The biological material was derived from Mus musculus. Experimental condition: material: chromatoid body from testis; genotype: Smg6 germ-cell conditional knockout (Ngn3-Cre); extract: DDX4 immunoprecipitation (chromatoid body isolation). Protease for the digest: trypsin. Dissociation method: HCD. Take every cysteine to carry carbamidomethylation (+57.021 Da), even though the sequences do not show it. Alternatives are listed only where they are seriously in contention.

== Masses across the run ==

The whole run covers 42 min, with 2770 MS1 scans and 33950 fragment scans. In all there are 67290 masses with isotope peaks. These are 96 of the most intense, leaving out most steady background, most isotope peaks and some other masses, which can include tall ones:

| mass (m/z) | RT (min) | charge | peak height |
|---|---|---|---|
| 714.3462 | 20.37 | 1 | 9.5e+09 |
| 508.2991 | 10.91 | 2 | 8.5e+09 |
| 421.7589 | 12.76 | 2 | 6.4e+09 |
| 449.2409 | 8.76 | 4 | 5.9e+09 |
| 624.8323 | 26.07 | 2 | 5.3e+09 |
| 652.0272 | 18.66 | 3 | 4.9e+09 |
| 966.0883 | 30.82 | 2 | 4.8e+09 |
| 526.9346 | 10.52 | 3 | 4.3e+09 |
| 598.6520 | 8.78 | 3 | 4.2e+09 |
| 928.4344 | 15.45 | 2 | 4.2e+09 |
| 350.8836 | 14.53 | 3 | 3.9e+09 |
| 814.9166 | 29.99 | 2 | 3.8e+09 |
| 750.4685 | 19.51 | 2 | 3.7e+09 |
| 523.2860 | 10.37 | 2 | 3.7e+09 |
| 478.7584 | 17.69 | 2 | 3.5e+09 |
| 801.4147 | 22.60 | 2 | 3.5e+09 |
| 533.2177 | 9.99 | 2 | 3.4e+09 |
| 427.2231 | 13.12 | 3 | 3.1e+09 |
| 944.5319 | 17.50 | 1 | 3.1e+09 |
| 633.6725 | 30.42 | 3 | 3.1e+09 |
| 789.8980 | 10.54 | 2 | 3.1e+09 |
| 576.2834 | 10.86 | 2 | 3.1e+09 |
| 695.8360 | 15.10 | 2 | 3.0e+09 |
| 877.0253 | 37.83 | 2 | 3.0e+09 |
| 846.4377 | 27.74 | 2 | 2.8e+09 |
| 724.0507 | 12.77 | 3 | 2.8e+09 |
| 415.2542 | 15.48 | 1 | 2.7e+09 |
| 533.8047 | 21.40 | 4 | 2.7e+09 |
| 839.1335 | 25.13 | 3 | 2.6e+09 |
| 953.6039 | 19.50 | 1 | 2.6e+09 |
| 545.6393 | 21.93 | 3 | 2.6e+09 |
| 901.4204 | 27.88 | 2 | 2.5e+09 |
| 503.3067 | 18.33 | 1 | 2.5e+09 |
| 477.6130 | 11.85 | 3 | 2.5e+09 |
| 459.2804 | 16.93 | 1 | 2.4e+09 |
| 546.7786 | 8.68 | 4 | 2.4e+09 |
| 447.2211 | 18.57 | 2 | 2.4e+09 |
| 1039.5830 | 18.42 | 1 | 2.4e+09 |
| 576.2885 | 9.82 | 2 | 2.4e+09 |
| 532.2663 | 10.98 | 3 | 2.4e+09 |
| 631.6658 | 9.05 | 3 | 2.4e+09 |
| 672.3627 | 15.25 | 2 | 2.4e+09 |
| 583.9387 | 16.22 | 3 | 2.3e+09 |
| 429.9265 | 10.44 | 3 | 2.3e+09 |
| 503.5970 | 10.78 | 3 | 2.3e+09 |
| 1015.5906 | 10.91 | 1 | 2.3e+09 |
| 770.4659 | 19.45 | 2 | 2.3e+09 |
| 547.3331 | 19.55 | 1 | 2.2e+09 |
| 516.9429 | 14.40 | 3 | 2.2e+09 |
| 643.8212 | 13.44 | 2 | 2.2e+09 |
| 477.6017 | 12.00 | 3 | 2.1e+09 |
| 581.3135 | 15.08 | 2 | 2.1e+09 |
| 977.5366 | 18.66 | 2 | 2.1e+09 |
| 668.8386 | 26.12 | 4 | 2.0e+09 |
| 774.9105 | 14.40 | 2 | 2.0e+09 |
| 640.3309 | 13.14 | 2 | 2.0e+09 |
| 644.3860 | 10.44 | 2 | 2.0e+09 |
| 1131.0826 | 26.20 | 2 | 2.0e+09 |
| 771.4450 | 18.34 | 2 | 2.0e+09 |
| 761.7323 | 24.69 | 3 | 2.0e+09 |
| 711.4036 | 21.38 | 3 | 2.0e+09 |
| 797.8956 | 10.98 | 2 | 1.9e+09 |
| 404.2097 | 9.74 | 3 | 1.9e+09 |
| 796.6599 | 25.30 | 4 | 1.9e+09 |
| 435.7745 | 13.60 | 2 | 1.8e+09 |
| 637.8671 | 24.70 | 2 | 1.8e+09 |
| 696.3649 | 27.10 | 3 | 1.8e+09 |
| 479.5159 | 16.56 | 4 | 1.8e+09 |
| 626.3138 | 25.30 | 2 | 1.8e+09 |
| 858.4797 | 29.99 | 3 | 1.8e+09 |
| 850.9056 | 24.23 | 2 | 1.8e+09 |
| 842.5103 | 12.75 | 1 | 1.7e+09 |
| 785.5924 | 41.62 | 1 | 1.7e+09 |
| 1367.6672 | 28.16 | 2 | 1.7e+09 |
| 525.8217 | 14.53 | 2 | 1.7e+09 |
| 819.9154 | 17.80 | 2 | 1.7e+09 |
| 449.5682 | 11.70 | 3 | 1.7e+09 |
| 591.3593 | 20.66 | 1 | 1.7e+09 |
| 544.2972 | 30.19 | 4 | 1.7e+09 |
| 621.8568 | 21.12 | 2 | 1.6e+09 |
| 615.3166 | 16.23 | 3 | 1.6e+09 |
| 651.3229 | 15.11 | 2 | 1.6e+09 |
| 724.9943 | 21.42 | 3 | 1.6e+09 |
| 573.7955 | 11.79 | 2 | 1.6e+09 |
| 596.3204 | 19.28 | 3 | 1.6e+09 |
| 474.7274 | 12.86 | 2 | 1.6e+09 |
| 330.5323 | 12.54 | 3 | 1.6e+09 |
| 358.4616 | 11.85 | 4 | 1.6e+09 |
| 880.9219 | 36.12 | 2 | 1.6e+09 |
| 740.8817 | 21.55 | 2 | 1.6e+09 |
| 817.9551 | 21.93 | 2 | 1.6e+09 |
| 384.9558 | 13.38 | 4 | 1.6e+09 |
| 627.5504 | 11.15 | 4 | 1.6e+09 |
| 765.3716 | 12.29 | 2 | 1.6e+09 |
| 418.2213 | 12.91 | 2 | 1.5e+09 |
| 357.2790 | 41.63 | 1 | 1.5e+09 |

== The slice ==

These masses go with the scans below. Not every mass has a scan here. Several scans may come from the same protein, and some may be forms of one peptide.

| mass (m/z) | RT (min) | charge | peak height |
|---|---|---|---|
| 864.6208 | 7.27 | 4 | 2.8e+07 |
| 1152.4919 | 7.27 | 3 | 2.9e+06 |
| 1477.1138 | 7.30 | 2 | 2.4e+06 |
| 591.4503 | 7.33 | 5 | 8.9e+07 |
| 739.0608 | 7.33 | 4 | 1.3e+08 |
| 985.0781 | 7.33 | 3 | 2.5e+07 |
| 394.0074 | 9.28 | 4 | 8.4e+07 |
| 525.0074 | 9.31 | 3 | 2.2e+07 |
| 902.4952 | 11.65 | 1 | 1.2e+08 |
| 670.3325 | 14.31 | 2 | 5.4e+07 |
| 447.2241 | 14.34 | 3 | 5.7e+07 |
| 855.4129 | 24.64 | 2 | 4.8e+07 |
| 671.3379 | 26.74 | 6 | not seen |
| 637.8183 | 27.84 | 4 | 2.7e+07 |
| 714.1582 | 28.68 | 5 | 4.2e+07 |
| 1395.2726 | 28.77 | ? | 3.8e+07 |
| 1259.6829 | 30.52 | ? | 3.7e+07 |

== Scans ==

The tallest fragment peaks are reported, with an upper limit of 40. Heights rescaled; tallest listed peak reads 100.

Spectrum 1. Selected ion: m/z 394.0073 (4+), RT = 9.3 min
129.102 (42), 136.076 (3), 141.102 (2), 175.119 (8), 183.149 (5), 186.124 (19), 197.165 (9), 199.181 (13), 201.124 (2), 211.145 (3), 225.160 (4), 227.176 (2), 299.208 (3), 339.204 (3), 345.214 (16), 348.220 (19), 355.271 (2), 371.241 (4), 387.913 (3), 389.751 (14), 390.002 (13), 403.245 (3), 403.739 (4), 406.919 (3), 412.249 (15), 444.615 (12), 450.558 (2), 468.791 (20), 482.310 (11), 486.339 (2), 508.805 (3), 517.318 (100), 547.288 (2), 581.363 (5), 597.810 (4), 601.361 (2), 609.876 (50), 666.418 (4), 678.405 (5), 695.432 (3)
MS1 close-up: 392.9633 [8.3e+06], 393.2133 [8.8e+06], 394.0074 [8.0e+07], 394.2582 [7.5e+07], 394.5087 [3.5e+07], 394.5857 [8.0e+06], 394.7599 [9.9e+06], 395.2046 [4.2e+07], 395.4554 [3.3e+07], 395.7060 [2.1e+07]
Best candidate: KLIGKPLQPARPVR (high)
Source protein: Predicted gene 11837 (Gm11837, A0A9L6KDP1)
Assignments: 175.119: y1 +R, 371.241: y3 +PV, 186.124: y3^2+, 695.432: y6 +PAR, 348.220: y6^2+, 412.249: y7^2+ +Q, 468.791: y8^2+ +L, 517.318: y9^2+ +P, 345.214: y9^3+, 581.363: y10^2+ +K, 387.913: y10^3+, 609.876: y11^2+ +G, 406.919: y11^3+, 666.418: y12^2+ +I, 444.615: y12^3+, 482.310: y13^3+ +L, 355.271: b3 +KLI, 678.405: y6-NH3, 403.739: y7-NH3^2+, 508.805: y9-NH3^2+, 601.361: y11-NH3^2+, 225.160: b2-NH3, 389.751: precursor-NH3^4+, 183.149: int(PL-CO), 199.181: int(LI-CO), 211.145: int(PL), 227.176: int(LI), 299.208: int(IGK), 339.204: int(PLQ), 390.002: precursor-NH3^4+ iso1

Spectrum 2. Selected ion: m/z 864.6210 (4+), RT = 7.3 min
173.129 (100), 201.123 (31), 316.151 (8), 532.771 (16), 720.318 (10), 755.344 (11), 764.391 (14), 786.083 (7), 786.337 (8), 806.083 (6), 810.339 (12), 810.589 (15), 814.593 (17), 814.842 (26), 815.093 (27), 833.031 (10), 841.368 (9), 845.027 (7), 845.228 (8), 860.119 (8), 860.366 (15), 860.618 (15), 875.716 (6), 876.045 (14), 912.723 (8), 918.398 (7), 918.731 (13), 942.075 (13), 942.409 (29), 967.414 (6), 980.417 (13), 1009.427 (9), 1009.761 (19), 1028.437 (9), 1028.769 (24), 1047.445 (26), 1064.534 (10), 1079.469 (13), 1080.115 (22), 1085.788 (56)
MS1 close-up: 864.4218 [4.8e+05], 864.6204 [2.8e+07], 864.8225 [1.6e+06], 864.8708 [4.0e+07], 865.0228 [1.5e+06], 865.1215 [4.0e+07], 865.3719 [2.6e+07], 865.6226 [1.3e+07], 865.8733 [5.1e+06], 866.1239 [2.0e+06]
Best candidate: SLN(deam)GGSDAQESNHPQHNGDSNEDGKDSREASSK (medium); SLNGGSDAQESNHPQHN(deam)GDSNEDGKDSREASSK (very low)
Source protein: PC4 and SFRS1-interacting protein (Psip1, Q99JF8)
Assignments (best match): 764.391: y7, 1064.534: y10 +GKD, 532.771: y10^2+, 755.344: y14^2+, 841.368: y16^2+ +GD, 1079.469: y20^2+, 875.716: y24^3+, 918.398: y25^3+ +Q, 942.075: y26^3+ +A, 980.417: y27^3+ +D, 1009.427: y28^3+ +S, 1028.437: y29^3+ +G, 1047.445: y30^3+ +G, 1085.788: y31^3+ +N(deam), 814.593: y31^4+, 201.123: b2 +SL, 316.151: b3 +N(deam), 173.129: a2, 860.119: precursor-H2O^4+, 860.366: precursor-NH3^4+, 814.842: y31^4+ iso1, 815.093: y31^4+ iso2, 860.618: precursor-NH3^4+ iso1, 876.045: y24^3+ iso1, 918.731: y25^3+ iso1, 942.409: y26^3+ iso1, 1009.761: y28^3+ iso1, 1028.769: y29^3+ iso1

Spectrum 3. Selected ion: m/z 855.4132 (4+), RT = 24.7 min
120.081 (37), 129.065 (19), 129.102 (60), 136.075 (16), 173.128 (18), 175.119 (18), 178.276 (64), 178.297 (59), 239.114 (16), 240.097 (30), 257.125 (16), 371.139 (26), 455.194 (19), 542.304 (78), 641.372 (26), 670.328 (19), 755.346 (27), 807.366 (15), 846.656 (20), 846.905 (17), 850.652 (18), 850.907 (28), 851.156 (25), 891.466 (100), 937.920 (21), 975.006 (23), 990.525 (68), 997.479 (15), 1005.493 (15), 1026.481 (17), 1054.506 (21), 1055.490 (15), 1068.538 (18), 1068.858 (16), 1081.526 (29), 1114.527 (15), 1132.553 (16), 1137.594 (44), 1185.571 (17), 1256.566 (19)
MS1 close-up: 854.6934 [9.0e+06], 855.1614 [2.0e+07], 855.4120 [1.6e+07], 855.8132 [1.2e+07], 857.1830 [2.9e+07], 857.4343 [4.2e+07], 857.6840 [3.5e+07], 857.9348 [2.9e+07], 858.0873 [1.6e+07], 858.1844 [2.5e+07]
Best candidate: QQMFEFDTKTPAKEEDAFHFVSYVPVNGR picked at isotope +1 (fairly high)
Source protein: Ubiquitin carboxyl-terminal hydrolase isozyme L5 (Uchl5, Q9WUP7)
Assignments: 175.119: y1 +R, 542.304: y5, 641.372: y6 +V, 891.466: y8 +SY, 990.525: y9 +V, 1137.594: y10 +F, 997.479: y17^2+, 1081.526: y19^2+ +PA, 1054.506: y27^3+, 257.125: b2 +QQ, 1256.566: b10, 239.114: b2-H2O, 240.097: b2-NH3, 371.139: b3-NH3, 850.652: precursor-H2O^4+, 850.907: precursor-NH3^4+, 120.081: Imm-F, 136.075: Imm-Y, 851.156: precursor-NH3^4+ iso1

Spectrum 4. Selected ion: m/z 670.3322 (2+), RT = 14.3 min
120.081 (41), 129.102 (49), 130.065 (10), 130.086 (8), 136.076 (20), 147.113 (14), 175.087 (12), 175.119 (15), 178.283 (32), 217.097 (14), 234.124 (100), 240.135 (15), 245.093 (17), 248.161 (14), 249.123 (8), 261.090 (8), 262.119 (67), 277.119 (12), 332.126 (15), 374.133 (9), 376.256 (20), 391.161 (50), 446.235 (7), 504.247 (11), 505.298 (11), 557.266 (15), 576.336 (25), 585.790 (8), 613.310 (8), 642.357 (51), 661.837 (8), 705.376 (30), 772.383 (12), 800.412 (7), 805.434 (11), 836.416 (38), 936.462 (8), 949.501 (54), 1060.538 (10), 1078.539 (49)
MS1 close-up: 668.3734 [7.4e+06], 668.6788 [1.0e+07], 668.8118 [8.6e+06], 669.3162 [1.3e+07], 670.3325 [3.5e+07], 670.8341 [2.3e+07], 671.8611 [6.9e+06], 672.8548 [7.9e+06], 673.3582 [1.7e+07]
Best candidate: NFELMEAEKTK (high)
Source protein: Erlin-1 (Erlin1, Q91X78)
Assignments: 147.113: y1 +K, 248.161: y2 +T, 376.256: y3 +K, 505.298: y4 +E, 576.336: y5 +A, 705.376: y6 +E, 836.416: y7 +M, 949.501: y8 +L, 1078.539: y9 +E, 613.310: y10^2+ +F, 262.119: b2 +NF, 391.161: b3 +E, 504.247: b4 +L, 129.102: y1-H2O, 130.086: y1-NH3, 1060.538: y9-H2O, 245.093: b2-NH3, 374.133: b3-NH3, 234.124: a2, 249.123: int(FE-CO), 261.090: int(ME), 277.119: int(FE), 332.126: int(MEA), 120.081: Imm-F

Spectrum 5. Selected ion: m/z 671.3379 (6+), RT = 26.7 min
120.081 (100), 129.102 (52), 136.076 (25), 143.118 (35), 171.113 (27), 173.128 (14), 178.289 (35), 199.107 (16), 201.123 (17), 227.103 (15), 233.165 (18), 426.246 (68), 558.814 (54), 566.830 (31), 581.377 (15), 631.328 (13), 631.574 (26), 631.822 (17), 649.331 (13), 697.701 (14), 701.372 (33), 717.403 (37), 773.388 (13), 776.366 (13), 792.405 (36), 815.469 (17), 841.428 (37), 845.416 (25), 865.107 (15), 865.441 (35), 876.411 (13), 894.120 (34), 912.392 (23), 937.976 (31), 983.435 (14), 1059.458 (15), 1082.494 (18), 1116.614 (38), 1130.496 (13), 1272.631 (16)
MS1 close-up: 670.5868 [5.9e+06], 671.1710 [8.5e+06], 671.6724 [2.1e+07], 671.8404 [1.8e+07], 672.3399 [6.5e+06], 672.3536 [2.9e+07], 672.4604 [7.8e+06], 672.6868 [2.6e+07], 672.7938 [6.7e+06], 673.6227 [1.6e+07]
Best candidate: VASILHDDCAFLSAFGDLSKPERYNGDNVIYKPPGR picked at isotope +1 (fairly high)
Source protein: Endoplasmic reticulum resident protein 44 (Erp44, Q9D1Q6)
Assignments: 426.246: y4, 717.403: y6 +YK, 937.976: y16^2+, 792.405: y21^3+, 841.428: y22^3+ +F, 865.107: y23^3+ +A, 894.120: y24^3+ +S, 171.113: b2 +VA, 1082.494: b10, 143.118: a2, 173.128: int(SI-CO), 199.107: int(PE-CO), 201.123: int(SI), 227.103: int(PE), 120.081: Imm-F, 136.076: Imm-Y, 865.441: y23^3+ iso1

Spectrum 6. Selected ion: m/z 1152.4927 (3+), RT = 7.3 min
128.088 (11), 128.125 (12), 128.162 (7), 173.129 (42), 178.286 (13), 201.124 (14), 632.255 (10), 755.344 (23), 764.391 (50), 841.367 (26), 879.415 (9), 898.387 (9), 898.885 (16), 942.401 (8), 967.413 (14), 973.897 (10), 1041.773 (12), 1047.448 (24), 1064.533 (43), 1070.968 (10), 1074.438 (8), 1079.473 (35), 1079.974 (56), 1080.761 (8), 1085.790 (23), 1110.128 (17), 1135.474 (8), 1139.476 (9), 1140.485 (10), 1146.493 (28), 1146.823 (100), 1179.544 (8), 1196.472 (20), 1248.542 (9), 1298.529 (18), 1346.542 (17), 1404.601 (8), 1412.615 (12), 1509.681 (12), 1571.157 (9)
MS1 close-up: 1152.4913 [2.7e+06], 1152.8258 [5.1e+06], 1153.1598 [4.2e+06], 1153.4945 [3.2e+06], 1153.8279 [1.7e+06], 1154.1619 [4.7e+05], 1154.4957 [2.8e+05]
Best candidate: SLN(deam)GGSDAQESNHPQHNGDSNEDGKDSREASSK (medium)
Source protein: PC4 and SFRS1-interacting protein (Psip1, Q99JF8), if the peptide is right
Assignments: 764.391: y7, 879.415: y8 +D, 1064.533: y10 +GK, 1509.681: y14, 755.344: y14^2+, 841.367: y16^2+ +GD, 898.387: y17^2+ +N, 1079.473: y20^2+ +PQH, 1248.542: y23^2+ +SNH, 1412.615: y26^2+ +AQE, 1047.448: y30^3+, 1085.790: y31^3+ +N(deam), 201.124: b2 +SL, 632.255: b7, 1298.529: b13, 973.897: b19^2+, 1074.438: b21^2+ +SN, 1196.472: b23^2+ +ED, 1346.542: b26^2+ +GKD, 1070.968: y20-NH3^2+, 173.129: a2, 1146.493: precursor-H2O^3+, 1146.823: precursor-NH3^3+, 898.885: y17^2+ iso1, 1079.974: y20^2+ iso1

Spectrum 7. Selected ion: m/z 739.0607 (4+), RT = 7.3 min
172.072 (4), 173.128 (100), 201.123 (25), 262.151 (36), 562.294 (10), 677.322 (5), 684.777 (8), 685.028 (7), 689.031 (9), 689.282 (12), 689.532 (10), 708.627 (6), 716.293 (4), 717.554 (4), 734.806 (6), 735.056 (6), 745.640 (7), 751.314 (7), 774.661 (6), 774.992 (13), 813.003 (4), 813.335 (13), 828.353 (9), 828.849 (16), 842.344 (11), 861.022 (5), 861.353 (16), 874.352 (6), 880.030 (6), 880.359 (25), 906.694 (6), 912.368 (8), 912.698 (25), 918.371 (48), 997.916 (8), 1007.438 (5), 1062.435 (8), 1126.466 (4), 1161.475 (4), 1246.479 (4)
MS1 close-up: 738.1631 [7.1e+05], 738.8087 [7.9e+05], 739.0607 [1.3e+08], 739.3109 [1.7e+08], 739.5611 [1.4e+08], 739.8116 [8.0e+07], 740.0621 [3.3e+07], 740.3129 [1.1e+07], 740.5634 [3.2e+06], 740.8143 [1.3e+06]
Best candidate: SLNGGSDAQESNHPQHN(deam)GDSNEDGKDSR (fairly high)
Source protein: PC4 and SFRS1-interacting protein (Psip1, Q99JF8)
Assignments: 262.151: y2 +SR, 562.294: y5 +GKD, 677.322: y6 +D, 1007.438: y9 +SNE, 716.293: y13^2+, 828.849: y15^2+ +PQ, 997.916: y18^2+ +SNH, 1062.435: y19^2+ +E, 708.627: y19^3+, 1126.466: y20^2+ +Q, 751.314: y20^3+, 774.992: y21^3+ +A, 813.335: y22^3+ +D, 842.344: y23^3+ +S, 861.353: y24^3+ +G, 880.359: y25^3+ +G, 918.371: y26^3+ +N, 689.031: y26^4+, 201.123: b2 +SL, 1161.475: y11-H2O, 689.282: b14-NH3^2+, 173.128: a2, 734.806: precursor-NH3^4+, 172.072: int(NG), 735.056: precursor-NH3^4+ iso1

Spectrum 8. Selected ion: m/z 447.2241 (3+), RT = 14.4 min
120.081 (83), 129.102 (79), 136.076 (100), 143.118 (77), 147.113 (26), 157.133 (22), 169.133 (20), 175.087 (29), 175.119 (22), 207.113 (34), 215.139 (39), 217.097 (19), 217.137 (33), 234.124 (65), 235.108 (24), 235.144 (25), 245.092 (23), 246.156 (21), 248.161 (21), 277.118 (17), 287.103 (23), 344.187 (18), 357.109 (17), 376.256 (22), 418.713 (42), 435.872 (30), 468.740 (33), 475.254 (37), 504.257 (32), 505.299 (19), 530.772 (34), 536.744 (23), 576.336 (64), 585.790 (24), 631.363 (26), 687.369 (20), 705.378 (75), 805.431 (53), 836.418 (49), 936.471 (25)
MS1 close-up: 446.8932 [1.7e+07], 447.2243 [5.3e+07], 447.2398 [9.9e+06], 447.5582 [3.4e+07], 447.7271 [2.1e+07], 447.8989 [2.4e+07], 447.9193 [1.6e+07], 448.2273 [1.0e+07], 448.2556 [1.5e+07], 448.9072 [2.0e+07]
Same neutral mass as scan 4, at another charge and at about the same time. The peaks in common include scan 4's y1, y2, y3, y4, y5, y6 and y7.
Best candidate: NFELMEAEKTK (high)
Source protein: Erlin-1 (Erlin1, Q91X78)
Assignments: 147.113: y1 +K, 248.161: y2 +T, 376.256: y3 +K, 505.299: y4 +E, 576.336: y5 +A, 705.378: y6 +E, 836.418: y7 +M, 418.713: y7^2+, 475.254: y8^2+ +L, 129.102: y1-H2O, 687.369: y6-H2O, 344.187: y6-H2O^2+, 530.772: y9-H2O^2+, 245.092: b2-NH3, 234.124: a2, 277.118: int(FE), 120.081: Imm-F

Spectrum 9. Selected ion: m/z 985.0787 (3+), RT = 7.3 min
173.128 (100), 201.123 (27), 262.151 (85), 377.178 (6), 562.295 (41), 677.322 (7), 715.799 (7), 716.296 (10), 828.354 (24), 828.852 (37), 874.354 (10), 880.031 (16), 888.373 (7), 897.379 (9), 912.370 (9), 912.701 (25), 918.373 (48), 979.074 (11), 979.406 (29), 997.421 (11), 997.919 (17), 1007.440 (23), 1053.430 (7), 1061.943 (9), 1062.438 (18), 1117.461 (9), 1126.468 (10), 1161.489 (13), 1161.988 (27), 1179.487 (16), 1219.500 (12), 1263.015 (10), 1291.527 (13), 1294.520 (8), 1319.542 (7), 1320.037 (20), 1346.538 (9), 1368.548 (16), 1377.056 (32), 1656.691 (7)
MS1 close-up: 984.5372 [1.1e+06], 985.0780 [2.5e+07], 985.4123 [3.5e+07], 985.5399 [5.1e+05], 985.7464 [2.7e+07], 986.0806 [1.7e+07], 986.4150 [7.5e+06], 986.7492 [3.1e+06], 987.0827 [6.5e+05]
Same neutral mass as scan 7, at another charge and at about the same time. Shared peaks include scan 7's y6, y9, y13^2+, y15^2+, y18^2+, y19^2+, y20^2+ and y26^3+.
Best candidate: SLNGGSDAQESNHPQHN(deam)GDSNEDGKDSR (high)
Source protein: PC4 and SFRS1-interacting protein (Psip1, Q99JF8)
Assignments: 262.151: y2 +SR, 377.178: y3 +D, 562.295: y5 +GK, 677.322: y6 +D, 1007.440: y9 +SNE, 1179.487: y11 +GD, 1294.520: y12 +N(deam), 716.296: y13^2+ +H, 1656.691: y15 +PQ, 828.852: y15^2+, 897.379: y16^2+ +H, 997.919: y18^2+ +SN, 1062.438: y19^2+ +E, 1126.468: y20^2+ +Q, 1161.988: y21^2+ +A, 1219.500: y22^2+ +D, 1263.015: y23^2+ +S, 1291.527: y24^2+ +G, 1320.037: y25^2+ +G, 1377.056: y26^2+ +N, 918.373: y26^3+, 201.123: b2 +SL, 1346.538: b26^2+, 1161.489: y11-H2O, 888.373: y16-H2O^2+, 1053.430: y19-H2O^2+, 1117.461: y20-H2O^2+, 1368.548: y26-NH3^2+, 173.128: a2, 979.074: precursor-H2O^3+, 979.406: precursor-NH3^3+

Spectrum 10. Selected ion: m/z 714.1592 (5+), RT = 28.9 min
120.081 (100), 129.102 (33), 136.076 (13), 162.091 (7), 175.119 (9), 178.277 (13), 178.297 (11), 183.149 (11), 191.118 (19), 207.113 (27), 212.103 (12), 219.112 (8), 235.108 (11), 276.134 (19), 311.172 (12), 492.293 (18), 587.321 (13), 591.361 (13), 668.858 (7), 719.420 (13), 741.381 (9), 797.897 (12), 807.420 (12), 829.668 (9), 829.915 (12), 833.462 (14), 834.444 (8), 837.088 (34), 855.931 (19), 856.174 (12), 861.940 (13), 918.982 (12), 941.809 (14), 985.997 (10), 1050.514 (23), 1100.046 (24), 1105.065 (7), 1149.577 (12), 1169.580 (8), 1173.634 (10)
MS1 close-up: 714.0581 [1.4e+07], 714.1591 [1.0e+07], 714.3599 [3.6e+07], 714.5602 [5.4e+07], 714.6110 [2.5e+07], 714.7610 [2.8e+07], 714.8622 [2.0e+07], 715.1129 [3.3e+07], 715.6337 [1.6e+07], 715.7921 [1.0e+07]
Best candidate: FSQMLHPIFEEASDVIKEEYPDKNQVVFAR (fairly high)
Source protein: Endoplasmic reticulum resident protein 44 (Erp44, Q9D1Q6)
Assignments: 175.119: y1 +R, 492.293: y4 +VFA, 591.361: y5 +V, 719.420: y6 +Q, 833.462: y7 +N, 1173.634: y10 +PDK, 587.321: y10^2+, 668.858: y11^2+ +Y, 797.897: y13^2+ +EE, 861.940: y14^2+ +K, 941.809: y24^3+, 235.108: b2 +FS, 207.113: a2, 191.118: int(FA-CO), 219.112: int(FA), 120.081: Imm-F, 136.076: Imm-Y

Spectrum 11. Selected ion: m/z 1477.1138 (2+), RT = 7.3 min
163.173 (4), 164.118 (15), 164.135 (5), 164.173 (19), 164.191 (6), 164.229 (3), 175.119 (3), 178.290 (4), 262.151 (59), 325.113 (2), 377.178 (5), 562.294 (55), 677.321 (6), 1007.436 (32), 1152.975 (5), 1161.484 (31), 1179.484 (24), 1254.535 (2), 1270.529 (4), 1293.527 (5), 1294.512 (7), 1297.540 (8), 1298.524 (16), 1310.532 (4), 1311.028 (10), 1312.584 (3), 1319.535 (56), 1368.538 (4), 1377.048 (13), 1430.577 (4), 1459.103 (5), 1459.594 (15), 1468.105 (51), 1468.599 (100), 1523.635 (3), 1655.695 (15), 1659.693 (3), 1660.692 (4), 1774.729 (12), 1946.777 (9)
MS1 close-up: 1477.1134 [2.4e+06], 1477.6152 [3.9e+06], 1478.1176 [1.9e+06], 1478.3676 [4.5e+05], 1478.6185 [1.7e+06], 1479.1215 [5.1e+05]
Same neutral mass as scan 7, at another charge and at about the same time. A modification may sit on another residue here, which would move the fragments between the two sites. Recurring here: scan 7's y2, y5, y6 and y9.
Best candidate: SLN(deam)GGSDAQESNHPQHNGDSNEDGKDSR (fairly high)
Source protein: PC4 and SFRS1-interacting protein (Psip1, Q99JF8)
Assignments: 175.119: y1 +R, 262.151: y2 +S, 377.178: y3 +D, 562.294: y5 +GK, 677.321: y6 +D, 1007.436: y9 +SNE, 1179.484: y11 +GD, 1293.527: y12 +N, 1430.577: y13 +H, 1655.695: y15 +PQ, 1319.535: y25^2+, 1377.048: y26^2+ +N(deam), 1298.524: b13, 1523.635: b15 +PQ, 1660.692: b16 +H, 1774.729: b17 +N, 1946.777: b19 +GD, 1152.975: y21-NH3^2+, 1310.532: y25-H2O^2+, 1311.028: y25-NH3^2+, 1368.538: y26-NH3^2+, 1270.529: a13, 1468.105: precursor-H2O^2+, 1468.599: precursor-NH3^2+

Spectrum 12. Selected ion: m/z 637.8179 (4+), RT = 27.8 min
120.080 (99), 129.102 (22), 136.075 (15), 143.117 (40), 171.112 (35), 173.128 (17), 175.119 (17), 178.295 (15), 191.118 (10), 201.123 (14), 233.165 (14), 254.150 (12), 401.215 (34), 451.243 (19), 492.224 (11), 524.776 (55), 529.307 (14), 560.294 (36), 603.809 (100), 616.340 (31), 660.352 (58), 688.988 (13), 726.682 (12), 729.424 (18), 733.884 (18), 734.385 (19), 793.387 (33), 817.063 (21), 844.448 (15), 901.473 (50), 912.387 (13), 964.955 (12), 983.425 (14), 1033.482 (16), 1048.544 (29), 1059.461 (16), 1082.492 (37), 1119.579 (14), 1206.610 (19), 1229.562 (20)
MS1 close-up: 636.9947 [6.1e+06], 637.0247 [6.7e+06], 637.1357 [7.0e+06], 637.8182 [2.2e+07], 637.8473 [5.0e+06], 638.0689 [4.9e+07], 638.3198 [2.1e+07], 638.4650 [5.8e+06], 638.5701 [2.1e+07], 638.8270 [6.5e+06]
Best candidate: VASILHDDCAFLSAFGDLSKPER (high)
Source protein: Endoplasmic reticulum resident protein 44 (Erp44, Q9D1Q6)
Assignments: 175.119: y1 +R, 401.215: y3 +PE, 529.307: y4 +K, 616.340: y5 +S, 729.424: y6 +L, 844.448: y7 +D, 901.473: y8 +G, 451.243: y8^2+, 1048.544: y9 +F, 524.776: y9^2+, 1119.579: y10 +A, 560.294: y10^2+, 1206.610: y11 +S, 603.809: y11^2+, 660.352: y12^2+ +L, 733.884: y13^2+ +F, 688.988: y18^3+, 726.682: y19^3+ +L, 793.387: y21^3+ +SI, 817.063: y22^3+ +A, 171.112: b2 +VA, 1082.492: b10, 1229.562: b11 +F, 143.117: a2, 173.128: int(SI-CO), 201.123: int(SI), 492.224: int(CAFL), 120.080: Imm-F, 734.385: y13^2+ iso1

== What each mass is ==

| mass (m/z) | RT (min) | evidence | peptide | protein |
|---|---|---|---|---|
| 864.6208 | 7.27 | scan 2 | SLN(deam)GGSDAQESNHPQHNGDSNEDGKDSREASSK (site uncertain) | Psip1 |
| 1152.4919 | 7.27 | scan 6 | SLN(deam)GGSDAQESNHPQHNGDSNEDGKDSREASSK (uncertain) | Psip1, if the peptide is right |
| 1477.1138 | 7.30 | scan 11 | SLN(deam)GGSDAQESNHPQHNGDSNEDGKDSR | Psip1 |
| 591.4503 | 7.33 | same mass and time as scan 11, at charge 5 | SLN(deam)GGSDAQESNHPQHNGDSNEDGKDSR | Psip1 |
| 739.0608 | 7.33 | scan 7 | SLNGGSDAQESNHPQHN(deam)GDSNEDGKDSR | Psip1 |
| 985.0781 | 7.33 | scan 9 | SLNGGSDAQESNHPQHN(deam)GDSNEDGKDSR | Psip1 |
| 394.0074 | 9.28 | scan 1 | KLIGKPLQPARPVR | Predicted gene 11837 (A0A9L6KDP1) |
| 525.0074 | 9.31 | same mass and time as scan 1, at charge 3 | KLIGKPLQPARPVR | Predicted gene 11837 (A0A9L6KDP1) |
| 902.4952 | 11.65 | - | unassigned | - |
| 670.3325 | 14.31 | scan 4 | NFELMEAEKTK | Erlin1 |
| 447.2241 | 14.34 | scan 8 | NFELMEAEKTK | Erlin1 |
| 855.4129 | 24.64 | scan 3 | QQMFEFDTKTPAKEEDAFHFVSYVPVNGR picked at isotope +1 | Uchl5 |
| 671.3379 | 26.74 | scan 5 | VASILHDDCAFLSAFGDLSKPERYNGDNVIYKPPGR picked at isotope +1 | Erp44 |
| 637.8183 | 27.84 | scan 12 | VASILHDDCAFLSAFGDLSKPER | Erp44 |
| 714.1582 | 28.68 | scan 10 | FSQMLHPIFEEASDVIKEEYPDKNQVVFAR | Erp44 |
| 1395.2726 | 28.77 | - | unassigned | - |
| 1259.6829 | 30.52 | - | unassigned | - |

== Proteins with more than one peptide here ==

- Scans 2, 7, 9 and 11: 2 peptides of PC4 and SFRS1-interacting protein (Psip1, Q99JF8). These scans cover residues 475-507 of its 528 residues. Scan 6 may belong here too.
- Scans 5, 10 and 12: 3 peptides of Endoplasmic reticulum resident protein 44 (Erp44, Q9D1Q6). These scans cover residues 60-89 and 181-216 of its 406 residues.